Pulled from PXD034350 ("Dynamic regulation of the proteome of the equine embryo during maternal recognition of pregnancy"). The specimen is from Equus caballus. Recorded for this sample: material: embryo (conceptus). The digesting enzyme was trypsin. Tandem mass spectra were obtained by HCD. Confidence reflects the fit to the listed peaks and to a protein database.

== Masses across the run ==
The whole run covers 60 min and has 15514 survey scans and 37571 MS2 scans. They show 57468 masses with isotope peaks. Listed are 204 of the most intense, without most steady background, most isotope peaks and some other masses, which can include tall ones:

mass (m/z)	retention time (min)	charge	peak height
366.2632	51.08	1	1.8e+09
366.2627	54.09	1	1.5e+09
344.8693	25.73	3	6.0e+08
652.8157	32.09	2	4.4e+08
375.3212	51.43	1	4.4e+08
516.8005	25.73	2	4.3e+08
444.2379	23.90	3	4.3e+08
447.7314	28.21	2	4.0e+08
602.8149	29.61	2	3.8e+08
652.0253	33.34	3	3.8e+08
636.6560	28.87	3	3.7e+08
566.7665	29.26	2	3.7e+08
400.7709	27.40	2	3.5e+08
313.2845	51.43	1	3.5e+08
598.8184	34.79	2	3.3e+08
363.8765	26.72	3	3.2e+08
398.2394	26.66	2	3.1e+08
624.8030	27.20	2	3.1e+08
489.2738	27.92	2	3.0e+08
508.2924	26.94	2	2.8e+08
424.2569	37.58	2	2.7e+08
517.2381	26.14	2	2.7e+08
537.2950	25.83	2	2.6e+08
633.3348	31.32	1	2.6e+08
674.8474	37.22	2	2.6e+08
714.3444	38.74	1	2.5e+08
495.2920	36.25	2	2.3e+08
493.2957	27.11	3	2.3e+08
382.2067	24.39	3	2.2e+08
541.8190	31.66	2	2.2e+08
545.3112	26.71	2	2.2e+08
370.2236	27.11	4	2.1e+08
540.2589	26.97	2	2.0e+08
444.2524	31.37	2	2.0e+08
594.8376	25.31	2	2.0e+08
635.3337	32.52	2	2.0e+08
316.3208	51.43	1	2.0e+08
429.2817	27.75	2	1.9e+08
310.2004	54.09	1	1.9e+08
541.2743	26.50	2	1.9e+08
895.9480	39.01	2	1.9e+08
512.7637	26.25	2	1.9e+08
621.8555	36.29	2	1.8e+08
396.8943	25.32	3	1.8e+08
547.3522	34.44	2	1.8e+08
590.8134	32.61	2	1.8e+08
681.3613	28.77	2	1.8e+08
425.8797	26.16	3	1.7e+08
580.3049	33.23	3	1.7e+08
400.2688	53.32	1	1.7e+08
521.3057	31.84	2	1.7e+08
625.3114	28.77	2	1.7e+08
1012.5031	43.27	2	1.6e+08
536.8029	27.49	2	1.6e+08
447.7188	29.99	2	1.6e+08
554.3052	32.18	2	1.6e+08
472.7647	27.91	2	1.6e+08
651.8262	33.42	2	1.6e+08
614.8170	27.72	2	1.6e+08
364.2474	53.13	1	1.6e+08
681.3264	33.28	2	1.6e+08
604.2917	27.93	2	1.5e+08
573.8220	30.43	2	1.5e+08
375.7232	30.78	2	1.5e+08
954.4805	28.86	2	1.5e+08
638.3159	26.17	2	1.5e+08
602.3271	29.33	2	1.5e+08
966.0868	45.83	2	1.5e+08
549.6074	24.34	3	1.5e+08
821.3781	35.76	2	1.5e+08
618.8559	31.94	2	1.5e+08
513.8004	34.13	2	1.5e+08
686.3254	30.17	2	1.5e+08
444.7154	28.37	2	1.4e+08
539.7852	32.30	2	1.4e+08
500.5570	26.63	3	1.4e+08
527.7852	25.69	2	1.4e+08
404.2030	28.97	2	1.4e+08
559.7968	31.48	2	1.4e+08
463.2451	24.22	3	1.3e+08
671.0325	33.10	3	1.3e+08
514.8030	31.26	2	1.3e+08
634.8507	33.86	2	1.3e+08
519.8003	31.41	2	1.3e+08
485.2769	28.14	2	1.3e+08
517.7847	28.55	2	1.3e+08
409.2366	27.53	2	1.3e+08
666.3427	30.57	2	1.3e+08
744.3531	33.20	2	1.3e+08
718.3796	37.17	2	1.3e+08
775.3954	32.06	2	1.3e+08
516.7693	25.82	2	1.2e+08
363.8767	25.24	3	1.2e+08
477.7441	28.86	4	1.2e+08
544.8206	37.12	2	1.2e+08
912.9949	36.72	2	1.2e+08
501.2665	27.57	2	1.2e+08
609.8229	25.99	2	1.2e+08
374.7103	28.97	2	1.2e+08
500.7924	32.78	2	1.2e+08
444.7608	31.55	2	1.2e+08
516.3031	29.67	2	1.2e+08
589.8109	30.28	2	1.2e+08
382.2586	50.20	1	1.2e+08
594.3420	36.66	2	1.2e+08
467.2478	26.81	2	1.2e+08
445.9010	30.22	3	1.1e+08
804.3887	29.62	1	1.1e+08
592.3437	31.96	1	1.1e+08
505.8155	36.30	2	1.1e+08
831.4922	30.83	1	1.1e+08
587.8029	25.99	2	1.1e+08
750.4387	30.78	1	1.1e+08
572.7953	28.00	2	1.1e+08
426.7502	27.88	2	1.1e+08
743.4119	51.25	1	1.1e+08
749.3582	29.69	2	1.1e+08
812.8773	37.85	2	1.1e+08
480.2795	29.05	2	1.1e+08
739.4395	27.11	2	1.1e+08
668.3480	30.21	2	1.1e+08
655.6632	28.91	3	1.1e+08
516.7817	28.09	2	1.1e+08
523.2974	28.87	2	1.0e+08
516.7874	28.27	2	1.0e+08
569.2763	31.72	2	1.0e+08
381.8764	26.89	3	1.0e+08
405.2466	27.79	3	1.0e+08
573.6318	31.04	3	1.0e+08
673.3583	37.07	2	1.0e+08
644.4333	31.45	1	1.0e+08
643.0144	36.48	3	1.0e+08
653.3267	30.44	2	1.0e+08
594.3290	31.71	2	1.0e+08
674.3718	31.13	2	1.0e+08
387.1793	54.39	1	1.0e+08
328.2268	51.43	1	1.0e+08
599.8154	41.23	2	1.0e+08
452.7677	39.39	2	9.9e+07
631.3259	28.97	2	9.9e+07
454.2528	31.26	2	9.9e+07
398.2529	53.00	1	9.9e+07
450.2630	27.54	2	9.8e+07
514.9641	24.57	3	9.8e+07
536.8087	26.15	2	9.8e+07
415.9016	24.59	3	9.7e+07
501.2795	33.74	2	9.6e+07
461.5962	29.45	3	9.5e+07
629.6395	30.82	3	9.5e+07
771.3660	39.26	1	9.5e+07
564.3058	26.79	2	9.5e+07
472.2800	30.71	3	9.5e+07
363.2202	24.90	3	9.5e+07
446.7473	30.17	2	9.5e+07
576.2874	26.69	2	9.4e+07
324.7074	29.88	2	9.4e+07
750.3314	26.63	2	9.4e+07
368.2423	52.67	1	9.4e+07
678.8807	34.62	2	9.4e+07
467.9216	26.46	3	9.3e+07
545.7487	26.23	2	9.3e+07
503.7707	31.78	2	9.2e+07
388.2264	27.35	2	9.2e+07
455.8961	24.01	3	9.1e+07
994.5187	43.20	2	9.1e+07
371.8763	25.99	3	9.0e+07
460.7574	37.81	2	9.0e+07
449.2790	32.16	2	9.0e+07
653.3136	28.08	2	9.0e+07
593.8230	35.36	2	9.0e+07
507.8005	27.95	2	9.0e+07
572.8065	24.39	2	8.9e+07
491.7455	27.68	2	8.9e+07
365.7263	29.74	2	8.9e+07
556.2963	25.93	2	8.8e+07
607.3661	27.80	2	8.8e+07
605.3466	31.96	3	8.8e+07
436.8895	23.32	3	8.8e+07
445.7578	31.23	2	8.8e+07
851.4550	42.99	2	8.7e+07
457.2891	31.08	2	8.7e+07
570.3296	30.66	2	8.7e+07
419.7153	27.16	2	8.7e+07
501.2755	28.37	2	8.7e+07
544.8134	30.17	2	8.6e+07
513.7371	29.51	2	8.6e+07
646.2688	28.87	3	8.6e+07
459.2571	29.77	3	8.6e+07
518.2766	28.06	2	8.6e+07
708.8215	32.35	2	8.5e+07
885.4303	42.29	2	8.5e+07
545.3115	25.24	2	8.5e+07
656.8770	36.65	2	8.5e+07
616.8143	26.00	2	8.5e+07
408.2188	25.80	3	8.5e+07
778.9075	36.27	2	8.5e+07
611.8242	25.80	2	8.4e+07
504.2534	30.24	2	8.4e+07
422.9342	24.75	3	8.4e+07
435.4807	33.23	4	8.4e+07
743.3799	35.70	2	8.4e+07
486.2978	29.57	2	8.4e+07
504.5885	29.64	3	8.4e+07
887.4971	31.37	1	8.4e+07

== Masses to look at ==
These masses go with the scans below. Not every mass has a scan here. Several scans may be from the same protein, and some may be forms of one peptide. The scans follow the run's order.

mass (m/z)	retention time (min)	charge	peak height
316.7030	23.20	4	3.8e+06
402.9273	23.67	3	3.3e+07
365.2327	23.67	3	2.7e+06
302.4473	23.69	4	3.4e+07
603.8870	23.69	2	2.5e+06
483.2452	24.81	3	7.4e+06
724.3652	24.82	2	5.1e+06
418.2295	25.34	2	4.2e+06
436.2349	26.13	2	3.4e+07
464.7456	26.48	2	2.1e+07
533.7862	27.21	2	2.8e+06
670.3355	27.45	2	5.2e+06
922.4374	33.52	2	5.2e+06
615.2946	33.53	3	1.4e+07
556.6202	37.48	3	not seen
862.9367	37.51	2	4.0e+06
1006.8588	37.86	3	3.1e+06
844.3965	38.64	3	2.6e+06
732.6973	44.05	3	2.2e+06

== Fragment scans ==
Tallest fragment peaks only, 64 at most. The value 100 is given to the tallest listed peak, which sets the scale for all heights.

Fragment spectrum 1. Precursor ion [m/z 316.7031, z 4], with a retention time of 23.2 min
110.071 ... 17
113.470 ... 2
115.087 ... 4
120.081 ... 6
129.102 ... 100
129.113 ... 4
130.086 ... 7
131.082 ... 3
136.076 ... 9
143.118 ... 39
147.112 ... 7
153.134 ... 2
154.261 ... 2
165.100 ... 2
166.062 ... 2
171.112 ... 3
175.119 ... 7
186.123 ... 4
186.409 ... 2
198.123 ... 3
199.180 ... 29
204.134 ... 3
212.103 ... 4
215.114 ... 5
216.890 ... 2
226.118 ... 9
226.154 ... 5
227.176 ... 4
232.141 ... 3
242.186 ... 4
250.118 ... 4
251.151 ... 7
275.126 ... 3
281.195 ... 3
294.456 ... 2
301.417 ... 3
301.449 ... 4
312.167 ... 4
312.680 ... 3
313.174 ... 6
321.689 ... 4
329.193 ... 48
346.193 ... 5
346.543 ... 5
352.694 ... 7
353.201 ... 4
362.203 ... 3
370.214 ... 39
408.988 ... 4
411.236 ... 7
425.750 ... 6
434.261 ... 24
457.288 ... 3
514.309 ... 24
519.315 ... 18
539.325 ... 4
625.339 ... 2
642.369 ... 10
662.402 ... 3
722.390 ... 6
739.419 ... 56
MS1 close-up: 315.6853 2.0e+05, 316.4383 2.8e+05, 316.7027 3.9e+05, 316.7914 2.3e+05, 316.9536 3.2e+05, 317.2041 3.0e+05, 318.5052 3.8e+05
Assignment: unassigned

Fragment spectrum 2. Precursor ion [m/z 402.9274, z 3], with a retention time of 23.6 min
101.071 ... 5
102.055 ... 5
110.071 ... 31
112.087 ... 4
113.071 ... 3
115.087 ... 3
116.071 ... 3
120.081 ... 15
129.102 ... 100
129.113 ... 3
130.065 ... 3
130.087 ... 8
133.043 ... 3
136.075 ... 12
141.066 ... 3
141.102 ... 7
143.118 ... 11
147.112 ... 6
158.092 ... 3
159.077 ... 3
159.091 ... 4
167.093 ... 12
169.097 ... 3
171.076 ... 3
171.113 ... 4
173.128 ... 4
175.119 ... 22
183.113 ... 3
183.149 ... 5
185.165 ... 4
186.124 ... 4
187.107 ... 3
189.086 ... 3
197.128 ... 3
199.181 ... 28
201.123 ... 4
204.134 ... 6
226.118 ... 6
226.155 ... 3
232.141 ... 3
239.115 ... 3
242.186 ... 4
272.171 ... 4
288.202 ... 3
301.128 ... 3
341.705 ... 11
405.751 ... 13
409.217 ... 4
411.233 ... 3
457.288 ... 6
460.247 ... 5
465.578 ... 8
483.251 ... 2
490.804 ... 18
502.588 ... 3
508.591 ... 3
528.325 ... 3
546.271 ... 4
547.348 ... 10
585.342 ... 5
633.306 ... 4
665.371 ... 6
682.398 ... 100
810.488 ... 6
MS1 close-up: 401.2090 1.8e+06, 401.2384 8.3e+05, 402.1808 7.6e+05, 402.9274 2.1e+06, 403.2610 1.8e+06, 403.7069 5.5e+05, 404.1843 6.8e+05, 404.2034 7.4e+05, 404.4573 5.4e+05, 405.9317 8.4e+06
Assignment: IIGLKPQGKPR
Match confidence: confident, 99%
Protein: Sodium/potassium-transporting ATPase subunit beta (A0A9R1SC67)
Labelled peaks: 101.071 is immonium Q, 112.087 is immonium R-NH3, 129.113 is immonium R, 158.092 is y(1)-NH3, 175.119 is y(1), 199.181 is a(2), 272.171 is y(2), 341.705 is y(6) 2+, 405.751 is y(7) 2+, 411.233 is internal KPQG, 457.288 is y(4), 490.804 is y(9) 2+, 547.348 is y(10) 2+, 585.342 is y(5), 665.371 is y(6)-NH3, 682.398 is y(6), 810.488 is y(7)

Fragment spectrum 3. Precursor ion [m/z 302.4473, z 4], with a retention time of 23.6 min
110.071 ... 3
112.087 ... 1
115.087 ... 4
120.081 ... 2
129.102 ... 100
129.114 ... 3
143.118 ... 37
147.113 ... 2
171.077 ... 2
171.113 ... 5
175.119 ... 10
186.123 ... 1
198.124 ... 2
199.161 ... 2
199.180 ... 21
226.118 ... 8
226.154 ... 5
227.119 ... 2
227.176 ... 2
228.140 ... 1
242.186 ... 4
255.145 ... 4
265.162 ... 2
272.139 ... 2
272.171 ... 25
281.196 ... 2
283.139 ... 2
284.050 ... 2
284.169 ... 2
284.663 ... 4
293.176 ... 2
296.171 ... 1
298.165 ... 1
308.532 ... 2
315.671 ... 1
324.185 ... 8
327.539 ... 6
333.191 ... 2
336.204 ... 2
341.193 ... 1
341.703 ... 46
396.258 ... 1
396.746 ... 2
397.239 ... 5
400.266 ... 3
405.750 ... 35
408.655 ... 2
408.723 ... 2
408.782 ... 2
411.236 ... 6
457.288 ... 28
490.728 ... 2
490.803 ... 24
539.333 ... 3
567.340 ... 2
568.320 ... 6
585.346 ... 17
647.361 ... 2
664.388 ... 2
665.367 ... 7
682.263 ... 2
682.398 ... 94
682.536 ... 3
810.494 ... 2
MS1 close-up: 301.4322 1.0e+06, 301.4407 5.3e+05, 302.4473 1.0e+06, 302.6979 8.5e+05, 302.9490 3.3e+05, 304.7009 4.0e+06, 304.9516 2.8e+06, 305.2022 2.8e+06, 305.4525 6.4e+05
Same neutral mass as scan 2, in a different charge state and at about the same time. Recurring here: that scan's y(2), y(4), y(5), y(6), y(6) 2+, y(7), y(7) 2+ and y(9) 2+.
Assignment: IIGLKPQGKPR
Match confidence: confident, 99%
Protein: Sodium/potassium-transporting ATPase subunit beta (A0A9R1SC67)
Labelled peaks: 112.087 is immonium R-NH3, 129.114 is immonium R, 143.118 is internal IG-CO, 171.113 is internal IG, 175.119 is y(1), 186.123 is internal GK, 198.124 is internal PQ-CO, 199.180 is a(2), 226.118 is internal PQ, 226.154 is internal KP, 227.176 is b(2), 228.140 is y(6) 3+, 242.186 is internal LK, 255.145 is y(2)-NH3, 272.171 is y(2), 283.139 is internal PQG, 284.663 is y(5)-NH3 2+, 293.176 is y(5) 2+, 308.532 is y(8) 3+, 327.539 is y(9) 3+, 333.191 is y(6)-NH3 2+, 341.703 is y(6) 2+, 396.258 is internal GLKP, 397.239 is y(7)-NH3 2+, 400.266 is y(3), 405.750 is y(7) 2+, 411.236 is internal KPQG, 457.288 is y(4), 490.803 is y(9) 2+, 568.320 is y(5)-NH3, 585.346 is y(5), 665.367 is y(6)-NH3, 682.398 is y(6), 810.494 is y(7)

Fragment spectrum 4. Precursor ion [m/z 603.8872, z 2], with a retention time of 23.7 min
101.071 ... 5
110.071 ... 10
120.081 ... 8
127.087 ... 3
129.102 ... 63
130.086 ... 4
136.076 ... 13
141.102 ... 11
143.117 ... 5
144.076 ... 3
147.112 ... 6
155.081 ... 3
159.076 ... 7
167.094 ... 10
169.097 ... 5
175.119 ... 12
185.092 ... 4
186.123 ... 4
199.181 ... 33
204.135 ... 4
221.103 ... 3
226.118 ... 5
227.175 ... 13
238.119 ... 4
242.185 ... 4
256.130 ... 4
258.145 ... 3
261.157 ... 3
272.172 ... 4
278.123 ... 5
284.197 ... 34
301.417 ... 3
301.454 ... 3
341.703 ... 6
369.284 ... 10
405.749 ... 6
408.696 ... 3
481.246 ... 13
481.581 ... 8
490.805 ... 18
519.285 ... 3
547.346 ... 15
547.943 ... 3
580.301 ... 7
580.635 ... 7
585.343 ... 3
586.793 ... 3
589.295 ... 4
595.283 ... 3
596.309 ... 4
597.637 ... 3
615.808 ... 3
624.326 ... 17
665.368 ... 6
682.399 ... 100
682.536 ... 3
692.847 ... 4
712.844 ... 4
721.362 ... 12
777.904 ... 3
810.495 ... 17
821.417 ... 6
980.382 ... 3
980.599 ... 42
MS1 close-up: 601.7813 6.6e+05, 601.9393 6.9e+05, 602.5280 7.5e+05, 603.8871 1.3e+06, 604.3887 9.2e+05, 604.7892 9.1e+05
Same neutral mass as scan 3, at another charge and at about the same time. Shared peaks include scan 3's y(1), y(2), y(5), y(6), y(6) 2+, y(7), y(7) 2+ and y(9) 2+.
Assignment: IIGLKPQGKPR
Match confidence: confident, 99%
Protein: Sodium/potassium-transporting ATPase subunit beta (A0A9R1SC67)
Labelled peaks: 101.071 is immonium Q, 175.119 is y(1), 186.123 is internal GK, 199.181 is a(2), 226.118 is internal PQ, 227.175 is b(2), 242.185 is internal LK, 272.172 is y(2), 284.197 is b(3), 341.703 is y(6) 2+, 405.749 is y(7) 2+, 490.805 is y(9) 2+, 547.346 is y(10) 2+, 585.343 is y(5), 665.368 is y(6)-NH3, 682.399 is y(6), 810.495 is y(7), 980.599 is y(9)

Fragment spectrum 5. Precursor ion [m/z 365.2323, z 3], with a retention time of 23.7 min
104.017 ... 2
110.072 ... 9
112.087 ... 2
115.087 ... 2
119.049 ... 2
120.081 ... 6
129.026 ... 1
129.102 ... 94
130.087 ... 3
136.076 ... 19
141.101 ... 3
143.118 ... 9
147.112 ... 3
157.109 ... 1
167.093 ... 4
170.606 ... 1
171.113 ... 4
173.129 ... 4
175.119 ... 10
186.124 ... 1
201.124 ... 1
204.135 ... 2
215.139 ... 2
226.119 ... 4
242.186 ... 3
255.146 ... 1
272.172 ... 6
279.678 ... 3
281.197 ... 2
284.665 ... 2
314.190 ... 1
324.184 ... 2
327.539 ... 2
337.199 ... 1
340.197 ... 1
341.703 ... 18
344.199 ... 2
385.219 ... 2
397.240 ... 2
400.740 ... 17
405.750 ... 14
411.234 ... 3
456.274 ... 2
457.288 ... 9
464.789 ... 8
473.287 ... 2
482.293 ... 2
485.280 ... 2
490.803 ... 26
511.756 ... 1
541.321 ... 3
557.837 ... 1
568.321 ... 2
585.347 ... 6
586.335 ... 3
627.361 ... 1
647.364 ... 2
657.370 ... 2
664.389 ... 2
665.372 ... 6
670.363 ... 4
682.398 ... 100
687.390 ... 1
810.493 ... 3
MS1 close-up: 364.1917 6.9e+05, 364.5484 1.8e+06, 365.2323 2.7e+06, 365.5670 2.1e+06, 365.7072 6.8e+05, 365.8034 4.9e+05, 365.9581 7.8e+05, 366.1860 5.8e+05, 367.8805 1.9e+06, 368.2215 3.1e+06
Compared with scan 4, the neutral mass is about 113.08 Da lighter. The two peak together, so the shorter may have broken off the longer in the ion source. Shared peaks include that scan's y(1), y(2), y(5), y(6), y(6) 2+, y(7), y(7) 2+ and y(9) 2+. Shifted by that mass: scan 4's b(3) to 171.113 (b(2) here).
Assignment: IGLKPQGKPR
Match confidence: confident, 99%
Protein: Sodium/potassium-transporting ATPase subunit beta (A0A9R1SC67)
Labelled peaks: 112.087 is immonium R-NH3, 143.118 is a(2), 157.109 is y(1)-H2O, 171.113 is b(2), 175.119 is y(1), 186.124 is internal GK, 226.119 is internal PQ, 242.186 is internal LK, 255.146 is y(2)-NH3, 272.172 is y(2), 284.665 is y(5)-NH3 2+, 327.539 is y(9) 3+, 341.703 is y(6) 2+, 397.240 is y(7)-NH3 2+, 405.750 is y(7) 2+, 411.234 is internal KPQG, 457.288 is y(4), 482.293 is y(9)-NH3 2+, 490.803 is y(9) 2+, 568.321 is y(5)-NH3, 585.347 is y(5), 665.372 is y(6)-NH3, 682.398 is y(6), 810.493 is y(7)

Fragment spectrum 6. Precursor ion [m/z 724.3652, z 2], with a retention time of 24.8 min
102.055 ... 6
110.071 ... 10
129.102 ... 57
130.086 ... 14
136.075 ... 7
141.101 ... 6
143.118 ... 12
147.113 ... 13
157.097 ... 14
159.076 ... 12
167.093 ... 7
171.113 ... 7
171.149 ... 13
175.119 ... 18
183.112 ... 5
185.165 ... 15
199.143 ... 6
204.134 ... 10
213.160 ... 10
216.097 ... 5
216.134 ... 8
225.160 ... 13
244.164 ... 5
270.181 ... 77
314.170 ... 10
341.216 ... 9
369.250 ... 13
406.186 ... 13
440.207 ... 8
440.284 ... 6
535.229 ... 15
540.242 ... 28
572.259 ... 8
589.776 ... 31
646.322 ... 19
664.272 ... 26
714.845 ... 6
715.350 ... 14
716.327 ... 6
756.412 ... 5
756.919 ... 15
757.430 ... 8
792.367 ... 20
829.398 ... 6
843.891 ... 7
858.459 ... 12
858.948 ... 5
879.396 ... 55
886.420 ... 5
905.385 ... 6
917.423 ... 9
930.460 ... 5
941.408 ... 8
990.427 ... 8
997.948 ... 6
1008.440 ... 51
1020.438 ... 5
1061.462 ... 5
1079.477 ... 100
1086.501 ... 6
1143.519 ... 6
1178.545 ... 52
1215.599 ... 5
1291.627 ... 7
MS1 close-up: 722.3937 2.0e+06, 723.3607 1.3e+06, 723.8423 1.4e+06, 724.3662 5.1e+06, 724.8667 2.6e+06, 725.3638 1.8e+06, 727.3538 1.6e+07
Assignment: GVIVAESKEEAC[+57.0215]R
Match confidence: confident, 99%
Protein: Trifunctional purine biosynthetic protein adenosine-3 (GART, F6UW37)
Labelled peaks: 102.055 is immonium E, 129.102 is a(2), 143.118 is internal VA-CO, 157.097 is b(2), 171.113 is internal VA, 175.119 is y(1), 185.165 is internal VI-CO, 213.160 is internal VI, 216.134 is internal SK, 270.181 is b(3), 369.250 is b(4), 406.186 is y(3), 440.207 is y(7) 2+, 440.284 is b(5), 535.229 is y(4), 540.242 is y(9) 2+, 589.776 is y(10) 2+, 646.322 is y(11) 2+, 664.272 is y(5), 792.367 is y(6), 879.396 is y(7), 990.427 is y(8)-H2O, 1008.440 is y(8), 1061.462 is y(9)-H2O, 1079.477 is y(9), 1178.545 is y(10), 1291.627 is y(11)

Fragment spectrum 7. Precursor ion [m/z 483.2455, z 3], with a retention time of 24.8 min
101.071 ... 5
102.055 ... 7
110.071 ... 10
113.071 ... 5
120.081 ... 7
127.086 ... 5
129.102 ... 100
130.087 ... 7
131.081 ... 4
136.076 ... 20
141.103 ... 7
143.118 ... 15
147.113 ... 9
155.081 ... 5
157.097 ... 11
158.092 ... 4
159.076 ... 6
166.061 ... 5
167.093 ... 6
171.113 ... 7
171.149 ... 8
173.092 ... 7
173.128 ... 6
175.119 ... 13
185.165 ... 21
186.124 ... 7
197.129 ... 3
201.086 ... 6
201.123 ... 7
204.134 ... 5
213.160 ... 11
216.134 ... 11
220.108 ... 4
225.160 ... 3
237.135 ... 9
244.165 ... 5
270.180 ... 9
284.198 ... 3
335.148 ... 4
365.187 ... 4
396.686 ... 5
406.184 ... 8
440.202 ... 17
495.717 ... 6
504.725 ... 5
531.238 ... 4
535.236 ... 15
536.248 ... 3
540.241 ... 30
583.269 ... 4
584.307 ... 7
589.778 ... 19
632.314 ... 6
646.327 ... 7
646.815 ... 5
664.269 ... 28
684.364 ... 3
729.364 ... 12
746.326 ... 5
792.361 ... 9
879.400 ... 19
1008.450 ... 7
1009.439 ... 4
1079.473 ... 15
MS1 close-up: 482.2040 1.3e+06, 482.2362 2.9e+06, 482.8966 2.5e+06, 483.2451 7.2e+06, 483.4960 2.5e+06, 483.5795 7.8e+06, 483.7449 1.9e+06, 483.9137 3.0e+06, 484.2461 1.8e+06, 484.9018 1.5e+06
Same neutral mass as scan 6, in a different charge state and at about the same time. Recurring here: scan 6's y(6), y(7), y(7) 2+, y(8), y(9), y(9) 2+, y(10) 2+ and y(11) 2+.
Assignment: GVIVAESKEEAC[+57.0215]R
Match confidence: confident, 99%
Protein: Trifunctional purine biosynthetic protein adenosine-3 (GART, F6UW37)
Labelled peaks: 102.055 is immonium E, 129.102 is a(2), 143.118 is internal VA-CO, 157.097 is b(2), 158.092 is y(1)-NH3, 171.113 is internal VA, 173.092 is internal AE-CO, 175.119 is y(1), 185.165 is internal VI-CO, 201.086 is internal AE, 213.160 is internal VI, 216.134 is internal SK, 270.180 is b(3), 284.198 is internal IVA, 335.148 is y(2), 396.686 is y(6) 2+, 406.184 is y(3), 440.202 is y(7) 2+, 495.717 is y(8)-H2O 2+, 504.725 is y(8) 2+, 531.238 is y(9)-H2O 2+, 535.236 is y(4), 540.241 is y(9) 2+, 589.778 is y(10) 2+, 646.327 is y(11) 2+, 664.269 is y(5), 792.361 is y(6), 879.400 is y(7), 1008.450 is y(8), 1079.473 is y(9)

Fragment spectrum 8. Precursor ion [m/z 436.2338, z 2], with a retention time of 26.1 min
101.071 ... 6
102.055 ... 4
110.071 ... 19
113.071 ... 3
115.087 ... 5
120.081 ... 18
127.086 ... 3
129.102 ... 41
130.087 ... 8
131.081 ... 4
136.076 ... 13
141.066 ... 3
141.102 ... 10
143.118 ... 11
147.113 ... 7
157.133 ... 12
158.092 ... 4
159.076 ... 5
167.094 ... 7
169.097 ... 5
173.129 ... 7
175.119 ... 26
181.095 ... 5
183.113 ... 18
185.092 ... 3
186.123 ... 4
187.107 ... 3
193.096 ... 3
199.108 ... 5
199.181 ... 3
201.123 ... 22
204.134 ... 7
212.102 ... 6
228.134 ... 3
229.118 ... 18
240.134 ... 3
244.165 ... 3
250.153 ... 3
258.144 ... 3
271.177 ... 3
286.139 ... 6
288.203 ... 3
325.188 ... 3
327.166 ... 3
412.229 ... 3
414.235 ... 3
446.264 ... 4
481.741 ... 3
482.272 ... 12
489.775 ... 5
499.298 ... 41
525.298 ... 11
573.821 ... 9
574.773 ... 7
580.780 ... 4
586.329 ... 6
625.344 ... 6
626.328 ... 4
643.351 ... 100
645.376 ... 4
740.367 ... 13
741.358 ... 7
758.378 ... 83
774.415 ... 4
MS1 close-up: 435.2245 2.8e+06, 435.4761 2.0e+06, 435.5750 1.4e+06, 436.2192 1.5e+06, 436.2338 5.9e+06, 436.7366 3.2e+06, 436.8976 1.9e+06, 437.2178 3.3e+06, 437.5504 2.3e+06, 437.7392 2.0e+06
Assignment: IDGSPNLR
Match confidence: confident, 99%
Protein: Sodium/potassium-transporting ATPase subunit beta (A0A9R1SC67)
Labelled peaks: 158.092 is y(1)-NH3, 175.119 is y(1), 185.092 is internal SP, 201.123 is a(2), 212.102 is internal PN, 228.134 is internal NL, 229.118 is b(2), 250.153 is y(4) 2+, 258.144 is a(3), 271.177 is y(2)-NH3, 286.139 is b(3), 288.203 is y(2), 325.188 is internal PNL, 482.272 is y(4)-NH3, 499.298 is y(4), 586.329 is y(5), 625.344 is y(6)-H2O, 626.328 is y(6)-NH3, 643.351 is y(6), 740.367 is y(7)-H2O, 741.358 is y(7)-NH3, 758.378 is y(7)

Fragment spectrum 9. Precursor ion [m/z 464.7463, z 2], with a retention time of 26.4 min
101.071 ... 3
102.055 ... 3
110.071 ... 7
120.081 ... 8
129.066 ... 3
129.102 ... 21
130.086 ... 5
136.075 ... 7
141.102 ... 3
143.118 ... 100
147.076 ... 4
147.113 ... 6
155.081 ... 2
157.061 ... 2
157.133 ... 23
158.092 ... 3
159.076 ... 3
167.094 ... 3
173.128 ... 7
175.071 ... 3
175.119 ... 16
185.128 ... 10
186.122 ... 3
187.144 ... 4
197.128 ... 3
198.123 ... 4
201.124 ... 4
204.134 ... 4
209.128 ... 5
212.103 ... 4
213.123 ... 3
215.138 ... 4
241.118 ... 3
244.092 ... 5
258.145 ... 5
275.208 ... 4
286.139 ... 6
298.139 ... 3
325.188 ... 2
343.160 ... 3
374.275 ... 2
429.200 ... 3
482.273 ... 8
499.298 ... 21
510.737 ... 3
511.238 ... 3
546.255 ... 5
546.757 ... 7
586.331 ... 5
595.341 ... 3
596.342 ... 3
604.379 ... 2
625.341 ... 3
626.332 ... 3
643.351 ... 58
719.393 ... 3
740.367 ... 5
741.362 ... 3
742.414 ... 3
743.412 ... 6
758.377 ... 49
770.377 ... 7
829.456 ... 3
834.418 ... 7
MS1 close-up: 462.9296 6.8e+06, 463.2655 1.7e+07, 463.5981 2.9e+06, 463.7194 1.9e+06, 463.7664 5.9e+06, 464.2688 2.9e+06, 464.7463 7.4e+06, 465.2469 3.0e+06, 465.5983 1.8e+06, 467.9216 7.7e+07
Against scan 8, this peptide measures about 57.03 Da heavier. Shared peaks include that scan's y(1), y(4), y(5), y(6) and y(7). Shifted by that mass: scan 8's b(2) to 286.139, b(3) to 343.160.
Assignment: [+57.0215]-IDGSPNLR
Match confidence: likely, 80%
Protein: Sodium/potassium-transporting ATPase subunit beta (A0A9R1SC67), if the peptide is right
Labelled peaks: 143.118 is a(1), 158.092 is y(1)-NH3, 175.119 is y(1), 212.103 is internal PN, 258.145 is a(2), 286.139 is b(2), 325.188 is internal PNL, 343.160 is b(3), 482.273 is y(4)-NH3, 499.298 is y(4), 586.331 is y(5), 625.341 is y(6)-H2O, 643.351 is y(6), 740.367 is y(7)-H2O, 758.377 is y(7)

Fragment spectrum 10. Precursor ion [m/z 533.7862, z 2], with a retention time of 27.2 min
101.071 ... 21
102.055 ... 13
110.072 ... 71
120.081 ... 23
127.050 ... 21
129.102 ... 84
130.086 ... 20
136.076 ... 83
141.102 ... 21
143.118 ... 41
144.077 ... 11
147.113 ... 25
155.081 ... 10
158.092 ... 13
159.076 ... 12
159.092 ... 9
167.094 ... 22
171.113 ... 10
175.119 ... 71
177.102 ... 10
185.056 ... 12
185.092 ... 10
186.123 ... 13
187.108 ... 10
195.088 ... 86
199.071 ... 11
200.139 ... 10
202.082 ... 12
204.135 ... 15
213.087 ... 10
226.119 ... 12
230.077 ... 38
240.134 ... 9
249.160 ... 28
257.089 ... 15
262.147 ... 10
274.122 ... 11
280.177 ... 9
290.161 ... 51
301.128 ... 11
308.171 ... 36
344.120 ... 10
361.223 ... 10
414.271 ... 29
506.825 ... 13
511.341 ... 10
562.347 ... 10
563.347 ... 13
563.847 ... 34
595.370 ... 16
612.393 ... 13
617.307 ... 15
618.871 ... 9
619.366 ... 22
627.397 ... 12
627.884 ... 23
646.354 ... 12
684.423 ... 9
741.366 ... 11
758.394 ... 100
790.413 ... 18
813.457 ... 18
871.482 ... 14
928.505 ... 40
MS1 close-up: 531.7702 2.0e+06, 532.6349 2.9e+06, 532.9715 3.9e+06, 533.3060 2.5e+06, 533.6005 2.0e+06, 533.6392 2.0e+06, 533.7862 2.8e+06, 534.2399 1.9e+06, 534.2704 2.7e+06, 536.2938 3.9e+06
Assignment: HGIPTAQWR via the M+1 peak
Match confidence: probable, 95%
Protein: Trifunctional purine biosynthetic protein adenosine-3 (GART, F6UW37)
Labelled peaks: 101.071 is immonium Q, 110.072 is immonium H, 158.092 is y(1)-NH3, 159.092 is immonium W, 167.094 is a(2), 175.119 is y(1), 195.088 is b(2), 280.177 is a(3), 290.161 is b(3)-H2O, 308.171 is b(3), 741.366 is y(6)-NH3, 758.394 is y(6), 871.482 is y(7), 928.505 is y(8)

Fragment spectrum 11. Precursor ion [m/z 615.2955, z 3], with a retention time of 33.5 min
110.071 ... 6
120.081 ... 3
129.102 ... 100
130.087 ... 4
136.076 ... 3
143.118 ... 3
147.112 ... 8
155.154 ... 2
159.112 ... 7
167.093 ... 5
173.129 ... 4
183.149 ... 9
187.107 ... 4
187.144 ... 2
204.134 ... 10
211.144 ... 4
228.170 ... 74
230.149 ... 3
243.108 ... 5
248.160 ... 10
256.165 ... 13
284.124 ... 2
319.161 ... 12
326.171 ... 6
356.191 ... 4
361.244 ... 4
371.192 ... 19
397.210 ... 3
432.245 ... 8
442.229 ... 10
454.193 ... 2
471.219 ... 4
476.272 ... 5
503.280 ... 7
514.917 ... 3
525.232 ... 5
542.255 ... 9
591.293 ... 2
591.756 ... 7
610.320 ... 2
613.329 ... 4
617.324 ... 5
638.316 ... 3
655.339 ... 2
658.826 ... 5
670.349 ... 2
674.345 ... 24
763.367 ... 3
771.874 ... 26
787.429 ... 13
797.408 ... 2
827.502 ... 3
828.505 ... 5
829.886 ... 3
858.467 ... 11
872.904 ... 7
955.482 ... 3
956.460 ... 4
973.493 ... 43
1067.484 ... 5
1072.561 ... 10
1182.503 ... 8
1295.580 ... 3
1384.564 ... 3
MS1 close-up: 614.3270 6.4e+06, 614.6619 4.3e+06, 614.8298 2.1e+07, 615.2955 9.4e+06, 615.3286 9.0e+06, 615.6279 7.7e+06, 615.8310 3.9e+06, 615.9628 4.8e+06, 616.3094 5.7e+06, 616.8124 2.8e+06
Assignment: VSDPESYRGYVDDLTK
Match confidence: confident, 99%
Protein: Sodium/potassium-transporting ATPase subunit beta (A0A9R1SC67)
Labelled peaks: 129.102 is y(1)-H2O, 130.087 is y(1)-NH3, 136.076 is immonium Y, 147.112 is y(1), 159.112 is a(2), 187.107 is b(2), 230.149 is y(2)-H2O, 248.160 is y(2), 284.124 is b(3)-H2O, 361.244 is y(3), 476.272 is y(4), 514.917 is y(13) 3+, 591.293 is y(5), 658.826 is y(11) 2+, 763.367 is y(13)-NH3 2+, 771.874 is y(13) 2+, 872.904 is y(15) 2+

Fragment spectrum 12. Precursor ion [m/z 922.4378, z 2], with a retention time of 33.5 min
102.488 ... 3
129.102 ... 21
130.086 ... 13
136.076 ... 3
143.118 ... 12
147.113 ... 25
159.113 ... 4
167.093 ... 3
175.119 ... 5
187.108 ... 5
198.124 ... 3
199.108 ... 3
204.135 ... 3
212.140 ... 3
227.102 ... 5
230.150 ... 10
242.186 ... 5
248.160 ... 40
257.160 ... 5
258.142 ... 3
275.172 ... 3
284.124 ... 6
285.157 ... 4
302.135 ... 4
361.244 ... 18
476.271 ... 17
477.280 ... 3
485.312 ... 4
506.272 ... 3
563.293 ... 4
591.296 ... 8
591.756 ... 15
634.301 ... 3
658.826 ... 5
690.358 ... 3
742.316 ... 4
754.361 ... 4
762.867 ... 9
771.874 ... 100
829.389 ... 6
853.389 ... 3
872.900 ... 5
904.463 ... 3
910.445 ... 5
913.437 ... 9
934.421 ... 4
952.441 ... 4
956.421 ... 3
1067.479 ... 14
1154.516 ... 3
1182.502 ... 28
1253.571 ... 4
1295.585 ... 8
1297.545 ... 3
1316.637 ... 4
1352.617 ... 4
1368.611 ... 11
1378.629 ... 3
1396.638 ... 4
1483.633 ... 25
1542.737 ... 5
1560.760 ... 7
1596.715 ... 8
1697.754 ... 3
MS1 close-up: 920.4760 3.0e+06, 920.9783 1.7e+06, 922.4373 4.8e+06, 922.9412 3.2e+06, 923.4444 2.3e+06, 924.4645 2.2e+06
The same neutral mass as scan 11, at another charge and at about the same time. Shared peaks include scan 11's y(1), y(2), y(3), y(4), y(5), y(11) 2+, y(13) 2+ and y(15) 2+.
Assignment: VSDPESYRGYVDDLTK
Match confidence: confident, 99%
Protein: Sodium/potassium-transporting ATPase subunit beta (A0A9R1SC67)
Labelled peaks: 129.102 is y(1)-H2O, 130.086 is y(1)-NH3, 136.076 is immonium Y, 147.113 is y(1), 159.113 is a(2), 187.108 is b(2), 199.108 is internal PE-CO, 227.102 is internal PE, 230.150 is y(2)-H2O, 248.160 is y(2), 284.124 is b(3)-H2O, 302.135 is b(3), 361.244 is y(3), 476.271 is y(4), 591.296 is y(5), 658.826 is y(11) 2+, 690.358 is y(6), 742.316 is b(13) 2+, 762.867 is y(13)-H2O 2+, 771.874 is y(13) 2+, 829.389 is y(14) 2+, 872.900 is y(15) 2+, 910.445 is y(8), 913.437 is p-H2O 2+, 934.421 is b(8), 1154.516 is b(10), 1253.571 is b(11), 1316.637 is y(11), 1368.611 is b(12), 1483.633 is b(13), 1542.737 is y(13), 1596.715 is b(14), 1697.754 is b(15)

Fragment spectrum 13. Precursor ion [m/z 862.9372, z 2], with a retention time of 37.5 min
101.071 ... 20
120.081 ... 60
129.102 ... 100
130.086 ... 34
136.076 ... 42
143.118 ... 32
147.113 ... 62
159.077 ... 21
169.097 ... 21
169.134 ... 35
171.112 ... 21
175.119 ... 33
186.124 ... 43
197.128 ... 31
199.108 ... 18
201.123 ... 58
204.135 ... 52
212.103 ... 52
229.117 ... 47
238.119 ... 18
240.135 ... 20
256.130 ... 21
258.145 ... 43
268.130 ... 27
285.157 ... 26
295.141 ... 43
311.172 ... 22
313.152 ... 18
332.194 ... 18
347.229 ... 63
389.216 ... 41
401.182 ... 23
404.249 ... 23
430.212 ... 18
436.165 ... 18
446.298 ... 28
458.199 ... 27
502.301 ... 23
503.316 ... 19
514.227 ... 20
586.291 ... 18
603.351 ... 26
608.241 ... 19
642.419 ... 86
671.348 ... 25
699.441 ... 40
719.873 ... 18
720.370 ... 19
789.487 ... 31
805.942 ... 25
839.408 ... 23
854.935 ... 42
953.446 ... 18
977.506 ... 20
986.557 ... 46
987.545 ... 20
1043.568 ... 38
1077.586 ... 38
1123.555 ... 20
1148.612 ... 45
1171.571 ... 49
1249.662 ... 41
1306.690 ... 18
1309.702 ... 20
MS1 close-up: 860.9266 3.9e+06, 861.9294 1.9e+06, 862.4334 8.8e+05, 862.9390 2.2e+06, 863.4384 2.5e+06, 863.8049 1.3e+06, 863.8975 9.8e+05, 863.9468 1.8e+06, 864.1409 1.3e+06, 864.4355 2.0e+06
Assignment: [+57.0215]-GPTYTAC[+57.0215]QFPVVSLK
Match confidence: likely, 70%
Protein: Sodium/potassium-transporting ATPase subunit beta (A0A9R1SC67), if the peptide is right
Labelled peaks: 101.071 is immonium Q, 120.081 is immonium F, 129.102 is y(1)-H2O, 130.086 is y(1)-NH3, 136.076 is immonium Y, 147.113 is y(1), 212.103 is b(2), 285.157 is a(3), 295.141 is b(3)-H2O, 313.152 is b(3), 347.229 is y(3), 436.165 is internal C[+57.0215]QF, 446.298 is y(4), 458.199 is b(4)-H2O, 642.419 is y(6), 789.487 is y(7), 1077.586 is y(9), 1148.612 is y(10), 1249.662 is y(11)

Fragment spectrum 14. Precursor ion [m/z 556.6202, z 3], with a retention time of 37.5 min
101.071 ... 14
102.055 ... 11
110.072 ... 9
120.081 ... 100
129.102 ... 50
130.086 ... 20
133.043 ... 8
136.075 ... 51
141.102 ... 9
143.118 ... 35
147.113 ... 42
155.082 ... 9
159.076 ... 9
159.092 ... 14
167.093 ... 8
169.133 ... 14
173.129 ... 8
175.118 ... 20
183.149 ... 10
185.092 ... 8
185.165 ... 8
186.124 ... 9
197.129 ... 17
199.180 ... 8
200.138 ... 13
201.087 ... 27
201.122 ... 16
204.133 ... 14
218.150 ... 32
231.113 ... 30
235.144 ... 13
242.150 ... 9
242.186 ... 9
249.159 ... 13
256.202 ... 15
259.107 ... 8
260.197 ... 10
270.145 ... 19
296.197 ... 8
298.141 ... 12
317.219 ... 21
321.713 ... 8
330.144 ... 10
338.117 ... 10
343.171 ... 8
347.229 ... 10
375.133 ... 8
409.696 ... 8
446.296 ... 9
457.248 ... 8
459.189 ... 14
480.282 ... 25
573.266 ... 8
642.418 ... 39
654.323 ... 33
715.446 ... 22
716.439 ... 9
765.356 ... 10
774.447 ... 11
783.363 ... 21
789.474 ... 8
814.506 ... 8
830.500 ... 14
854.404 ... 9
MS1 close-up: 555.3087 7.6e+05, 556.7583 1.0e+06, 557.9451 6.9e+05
Assignment: GPTYTAC[+57.0215]QFPVVSLK
Match confidence: confident, 99%
Protein: Sodium/potassium-transporting ATPase subunit beta (A0A9R1SC67)
Labelled peaks: 101.071 is immonium Q, 120.081 is immonium F, 129.102 is y(1)-H2O, 130.086 is y(1)-NH3, 133.043 is immonium C(cam), 136.075 is immonium Y, 147.113 is y(1), 155.082 is b(2), 242.186 is y(2)-H2O, 260.197 is y(2), 296.197 is internal PVV, 321.713 is y(6) 2+, 347.229 is y(3), 446.296 is y(4), 573.266 is b(6)-H2O, 642.418 is y(6)

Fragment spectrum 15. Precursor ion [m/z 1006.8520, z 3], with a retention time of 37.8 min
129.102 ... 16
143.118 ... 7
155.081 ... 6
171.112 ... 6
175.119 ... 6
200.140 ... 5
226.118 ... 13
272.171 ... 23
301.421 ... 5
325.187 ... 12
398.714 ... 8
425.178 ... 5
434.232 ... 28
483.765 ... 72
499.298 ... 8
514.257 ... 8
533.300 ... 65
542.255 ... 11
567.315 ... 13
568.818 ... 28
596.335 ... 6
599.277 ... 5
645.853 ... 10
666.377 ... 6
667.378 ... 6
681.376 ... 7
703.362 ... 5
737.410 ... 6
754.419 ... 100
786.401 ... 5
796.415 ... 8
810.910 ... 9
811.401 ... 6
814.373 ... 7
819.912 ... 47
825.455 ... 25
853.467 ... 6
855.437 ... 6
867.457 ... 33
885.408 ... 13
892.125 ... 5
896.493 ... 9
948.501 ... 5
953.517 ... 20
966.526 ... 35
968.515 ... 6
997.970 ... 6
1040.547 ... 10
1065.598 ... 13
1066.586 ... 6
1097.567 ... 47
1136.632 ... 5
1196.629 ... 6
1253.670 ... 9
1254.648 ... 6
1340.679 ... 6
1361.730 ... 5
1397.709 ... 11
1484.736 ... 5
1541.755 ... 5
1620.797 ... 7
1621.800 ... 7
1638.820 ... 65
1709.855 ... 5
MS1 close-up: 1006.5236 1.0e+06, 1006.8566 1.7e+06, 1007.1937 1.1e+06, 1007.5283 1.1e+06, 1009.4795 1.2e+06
Assignment: [+43.0058]-AASKPVEAAVVAATAPGSGSGVGSGAAPGTGGLPR
Match confidence: possible, 50%
Other candidates: AASK[+43.0058]PVEAAVVAATAPGSGSGVGSGAAPGTGGLPR (unlikely, 20%)
Protein: Mitochondrial import receptor subunit TOM70 (TOMM70, F6UZ00), if the peptide is right
Labelled peaks (first sequence): 143.118 is internal AV-CO, 155.081 is internal PG, 171.112 is internal AV, 175.119 is y(1), 226.118 is internal APG, 272.171 is y(2), 325.187 is internal GGLP, 499.298 is y(5), 567.315 is internal PVEAAV, 754.419 is y(8), 810.910 is y(20)-H2O 2+, 811.401 is y(20)-NH3 2+, 819.912 is y(20) 2+, 825.455 is y(9), 855.437 is y(21) 2+, 896.493 is y(10), 953.517 is y(11), 1040.547 is y(12), 1066.586 is b(11), 1097.567 is y(13), 1196.629 is y(14), 1340.679 is y(16), 1397.709 is y(17), 1484.736 is y(18), 1541.755 is y(19), 1620.797 is y(20)-H2O, 1621.800 is y(20)-NH3, 1638.820 is y(20), 1709.855 is y(21)

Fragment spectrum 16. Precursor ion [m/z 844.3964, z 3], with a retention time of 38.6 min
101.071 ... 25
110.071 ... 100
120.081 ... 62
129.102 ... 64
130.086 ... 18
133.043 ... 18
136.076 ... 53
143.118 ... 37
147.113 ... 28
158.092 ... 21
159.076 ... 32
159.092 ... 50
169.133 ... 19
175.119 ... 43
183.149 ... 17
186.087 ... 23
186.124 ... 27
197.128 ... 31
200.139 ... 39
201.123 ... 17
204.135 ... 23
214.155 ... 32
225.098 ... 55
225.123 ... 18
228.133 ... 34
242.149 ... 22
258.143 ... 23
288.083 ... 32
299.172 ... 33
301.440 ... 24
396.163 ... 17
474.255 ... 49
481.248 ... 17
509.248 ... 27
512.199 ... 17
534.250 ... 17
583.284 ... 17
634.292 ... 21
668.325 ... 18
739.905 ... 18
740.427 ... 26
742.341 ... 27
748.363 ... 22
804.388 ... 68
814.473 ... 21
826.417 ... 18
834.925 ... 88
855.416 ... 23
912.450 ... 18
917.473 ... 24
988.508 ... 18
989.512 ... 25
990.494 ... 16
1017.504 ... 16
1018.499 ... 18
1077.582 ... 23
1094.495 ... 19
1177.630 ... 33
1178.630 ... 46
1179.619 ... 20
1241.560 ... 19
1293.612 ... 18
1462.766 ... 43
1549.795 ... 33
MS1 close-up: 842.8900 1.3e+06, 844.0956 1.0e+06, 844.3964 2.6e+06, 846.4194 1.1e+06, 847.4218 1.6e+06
Assignment: AGKYEQAIQ[+0.9840]C[+57.0215]YTEAIGLC[+57.0215]PTEK
Match confidence: likely, 80%
Other candidates: AGKYEQAIQC[+57.0215]YTEAIGLC[+57.0215]PTEK via the M+1 peak (unlikely, 10%)
Protein: Mitochondrial import receptor subunit TOM70 (TOMM70, F6UZ00)
Labelled peaks (first sequence): 101.071 is a(2), 120.081 is b(3)-H2O 2+, 129.102 is y(1)-H2O, 130.086 is y(1)-NH3, 133.043 is immonium C(cam), 136.076 is immonium Y, 147.113 is y(1), 242.149 is internal AIG, 258.143 is y(2)-H2O, 474.255 is y(4), 634.292 is y(5), 748.363 is b(7), 804.388 is y(7), 917.473 is y(8), 988.508 is y(9), 990.494 is b(9)

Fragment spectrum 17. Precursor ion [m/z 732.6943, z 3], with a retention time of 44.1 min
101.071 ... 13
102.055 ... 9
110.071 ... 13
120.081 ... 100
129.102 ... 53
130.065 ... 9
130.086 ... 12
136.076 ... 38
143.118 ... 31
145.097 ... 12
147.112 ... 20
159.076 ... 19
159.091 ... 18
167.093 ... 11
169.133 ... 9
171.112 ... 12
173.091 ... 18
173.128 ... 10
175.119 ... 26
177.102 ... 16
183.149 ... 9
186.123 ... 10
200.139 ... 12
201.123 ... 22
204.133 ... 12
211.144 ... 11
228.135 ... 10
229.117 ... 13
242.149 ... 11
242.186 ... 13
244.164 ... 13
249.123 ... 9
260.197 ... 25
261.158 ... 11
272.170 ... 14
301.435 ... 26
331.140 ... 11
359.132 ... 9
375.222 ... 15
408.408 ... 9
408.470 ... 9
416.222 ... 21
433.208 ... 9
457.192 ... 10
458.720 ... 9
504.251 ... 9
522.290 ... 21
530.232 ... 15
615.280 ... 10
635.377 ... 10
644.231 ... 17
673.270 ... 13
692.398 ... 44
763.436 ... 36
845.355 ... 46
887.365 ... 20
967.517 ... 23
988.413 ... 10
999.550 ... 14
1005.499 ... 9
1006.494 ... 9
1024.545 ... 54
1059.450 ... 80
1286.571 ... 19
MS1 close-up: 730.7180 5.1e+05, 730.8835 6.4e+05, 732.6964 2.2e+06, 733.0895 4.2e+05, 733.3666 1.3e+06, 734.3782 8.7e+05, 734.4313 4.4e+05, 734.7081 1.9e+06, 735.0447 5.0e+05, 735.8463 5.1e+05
Assignment: ATSRPGC[+57.0215]DVDLGGFAGLFDLK
Match confidence: confident, 99%
Protein: Trifunctional purine biosynthetic protein adenosine-3 (GART, F6UW37)
Labelled peaks: 120.081 is immonium F, 129.102 is y(1)-H2O, 130.086 is y(1)-NH3, 143.118 is internal LG-CO, 145.097 is a(2), 147.112 is y(1), 171.112 is internal LG, 173.091 is b(2), 201.123 is internal DL-CO, 228.135 is internal LGG, 229.117 is internal DL, 242.149 is internal AGL, 242.186 is y(2)-H2O, 260.197 is y(2), 261.158 is internal LF, 375.222 is y(3), 416.222 is b(4), 433.208 is internal GLFD, 522.290 is y(4), 530.232 is b(10) 2+, 615.280 is b(12) 2+, 635.377 is y(5), 644.231 is internal PGC[+57.0215]DVD, 692.398 is y(6), 763.436 is y(7), 845.355 is b(8), 967.517 is y(9), 1024.545 is y(10), 1059.450 is b(10), 1286.571 is b(13)

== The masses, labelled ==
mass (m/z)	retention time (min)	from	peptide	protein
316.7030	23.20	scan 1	unlabelled	-
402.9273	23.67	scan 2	IIGLKPQGKPR	Sodium/potassium-transporting ATPase subunit beta (A0A9R1SC67)
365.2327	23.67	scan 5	IGLKPQGKPR	Sodium/potassium-transporting ATPase subunit beta (A0A9R1SC67)
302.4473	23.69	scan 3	IIGLKPQGKPR	Sodium/potassium-transporting ATPase subunit beta (A0A9R1SC67)
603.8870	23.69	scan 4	IIGLKPQGKPR	Sodium/potassium-transporting ATPase subunit beta (A0A9R1SC67)
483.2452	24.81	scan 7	GVIVAESKEEAC[+57.0215]R	GART
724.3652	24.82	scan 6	GVIVAESKEEAC[+57.0215]R	GART
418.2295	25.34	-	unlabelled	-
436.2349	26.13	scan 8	IDGSPNLR	Sodium/potassium-transporting ATPase subunit beta (A0A9R1SC67)
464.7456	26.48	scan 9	[+57.0215]-IDGSPNLR (uncertain)	Sodium/potassium-transporting ATPase subunit beta (A0A9R1SC67), if the peptide is right
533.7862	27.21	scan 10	HGIPTAQWR via the M+1 peak	GART
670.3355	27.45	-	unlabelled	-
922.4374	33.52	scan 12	VSDPESYRGYVDDLTK	Sodium/potassium-transporting ATPase subunit beta (A0A9R1SC67)
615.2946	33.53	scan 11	VSDPESYRGYVDDLTK	Sodium/potassium-transporting ATPase subunit beta (A0A9R1SC67)
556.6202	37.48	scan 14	GPTYTAC[+57.0215]QFPVVSLK	Sodium/potassium-transporting ATPase subunit beta (A0A9R1SC67)
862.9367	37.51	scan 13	[+57.0215]-GPTYTAC[+57.0215]QFPVVSLK (uncertain)	Sodium/potassium-transporting ATPase subunit beta (A0A9R1SC67), if the peptide is right
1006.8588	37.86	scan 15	[+43.0058]-AASKPVEAAVVAATAPGSGSGVGSGAAPGTGGLPR (uncertain)	TOMM70, if the peptide is right
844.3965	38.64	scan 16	AGKYEQAIQ[+0.9840]C[+57.0215]YTEAIGLC[+57.0215]PTEK (uncertain)	TOMM70
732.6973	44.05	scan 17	ATSRPGC[+57.0215]DVDLGGFAGLFDLK	GART

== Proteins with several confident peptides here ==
- Scans 2, 3, 4, 5, 8, 11, 12 and 14: 5 peptides of Sodium/potassium-transporting ATPase subunit beta (A0A9R1SC67). These scans cover residues 97-112, 138-152, 178-188 and 252-259 of its 279 residues. Scans 9 and 13 may belong here too.
- Scans 6, 7, 10 and 17: 3 peptides of Trifunctional purine biosynthetic protein adenosine-3 (GART, F6UW37). These scans cover residues 117-125, 157-169 and 468-488 of its 1018 residues.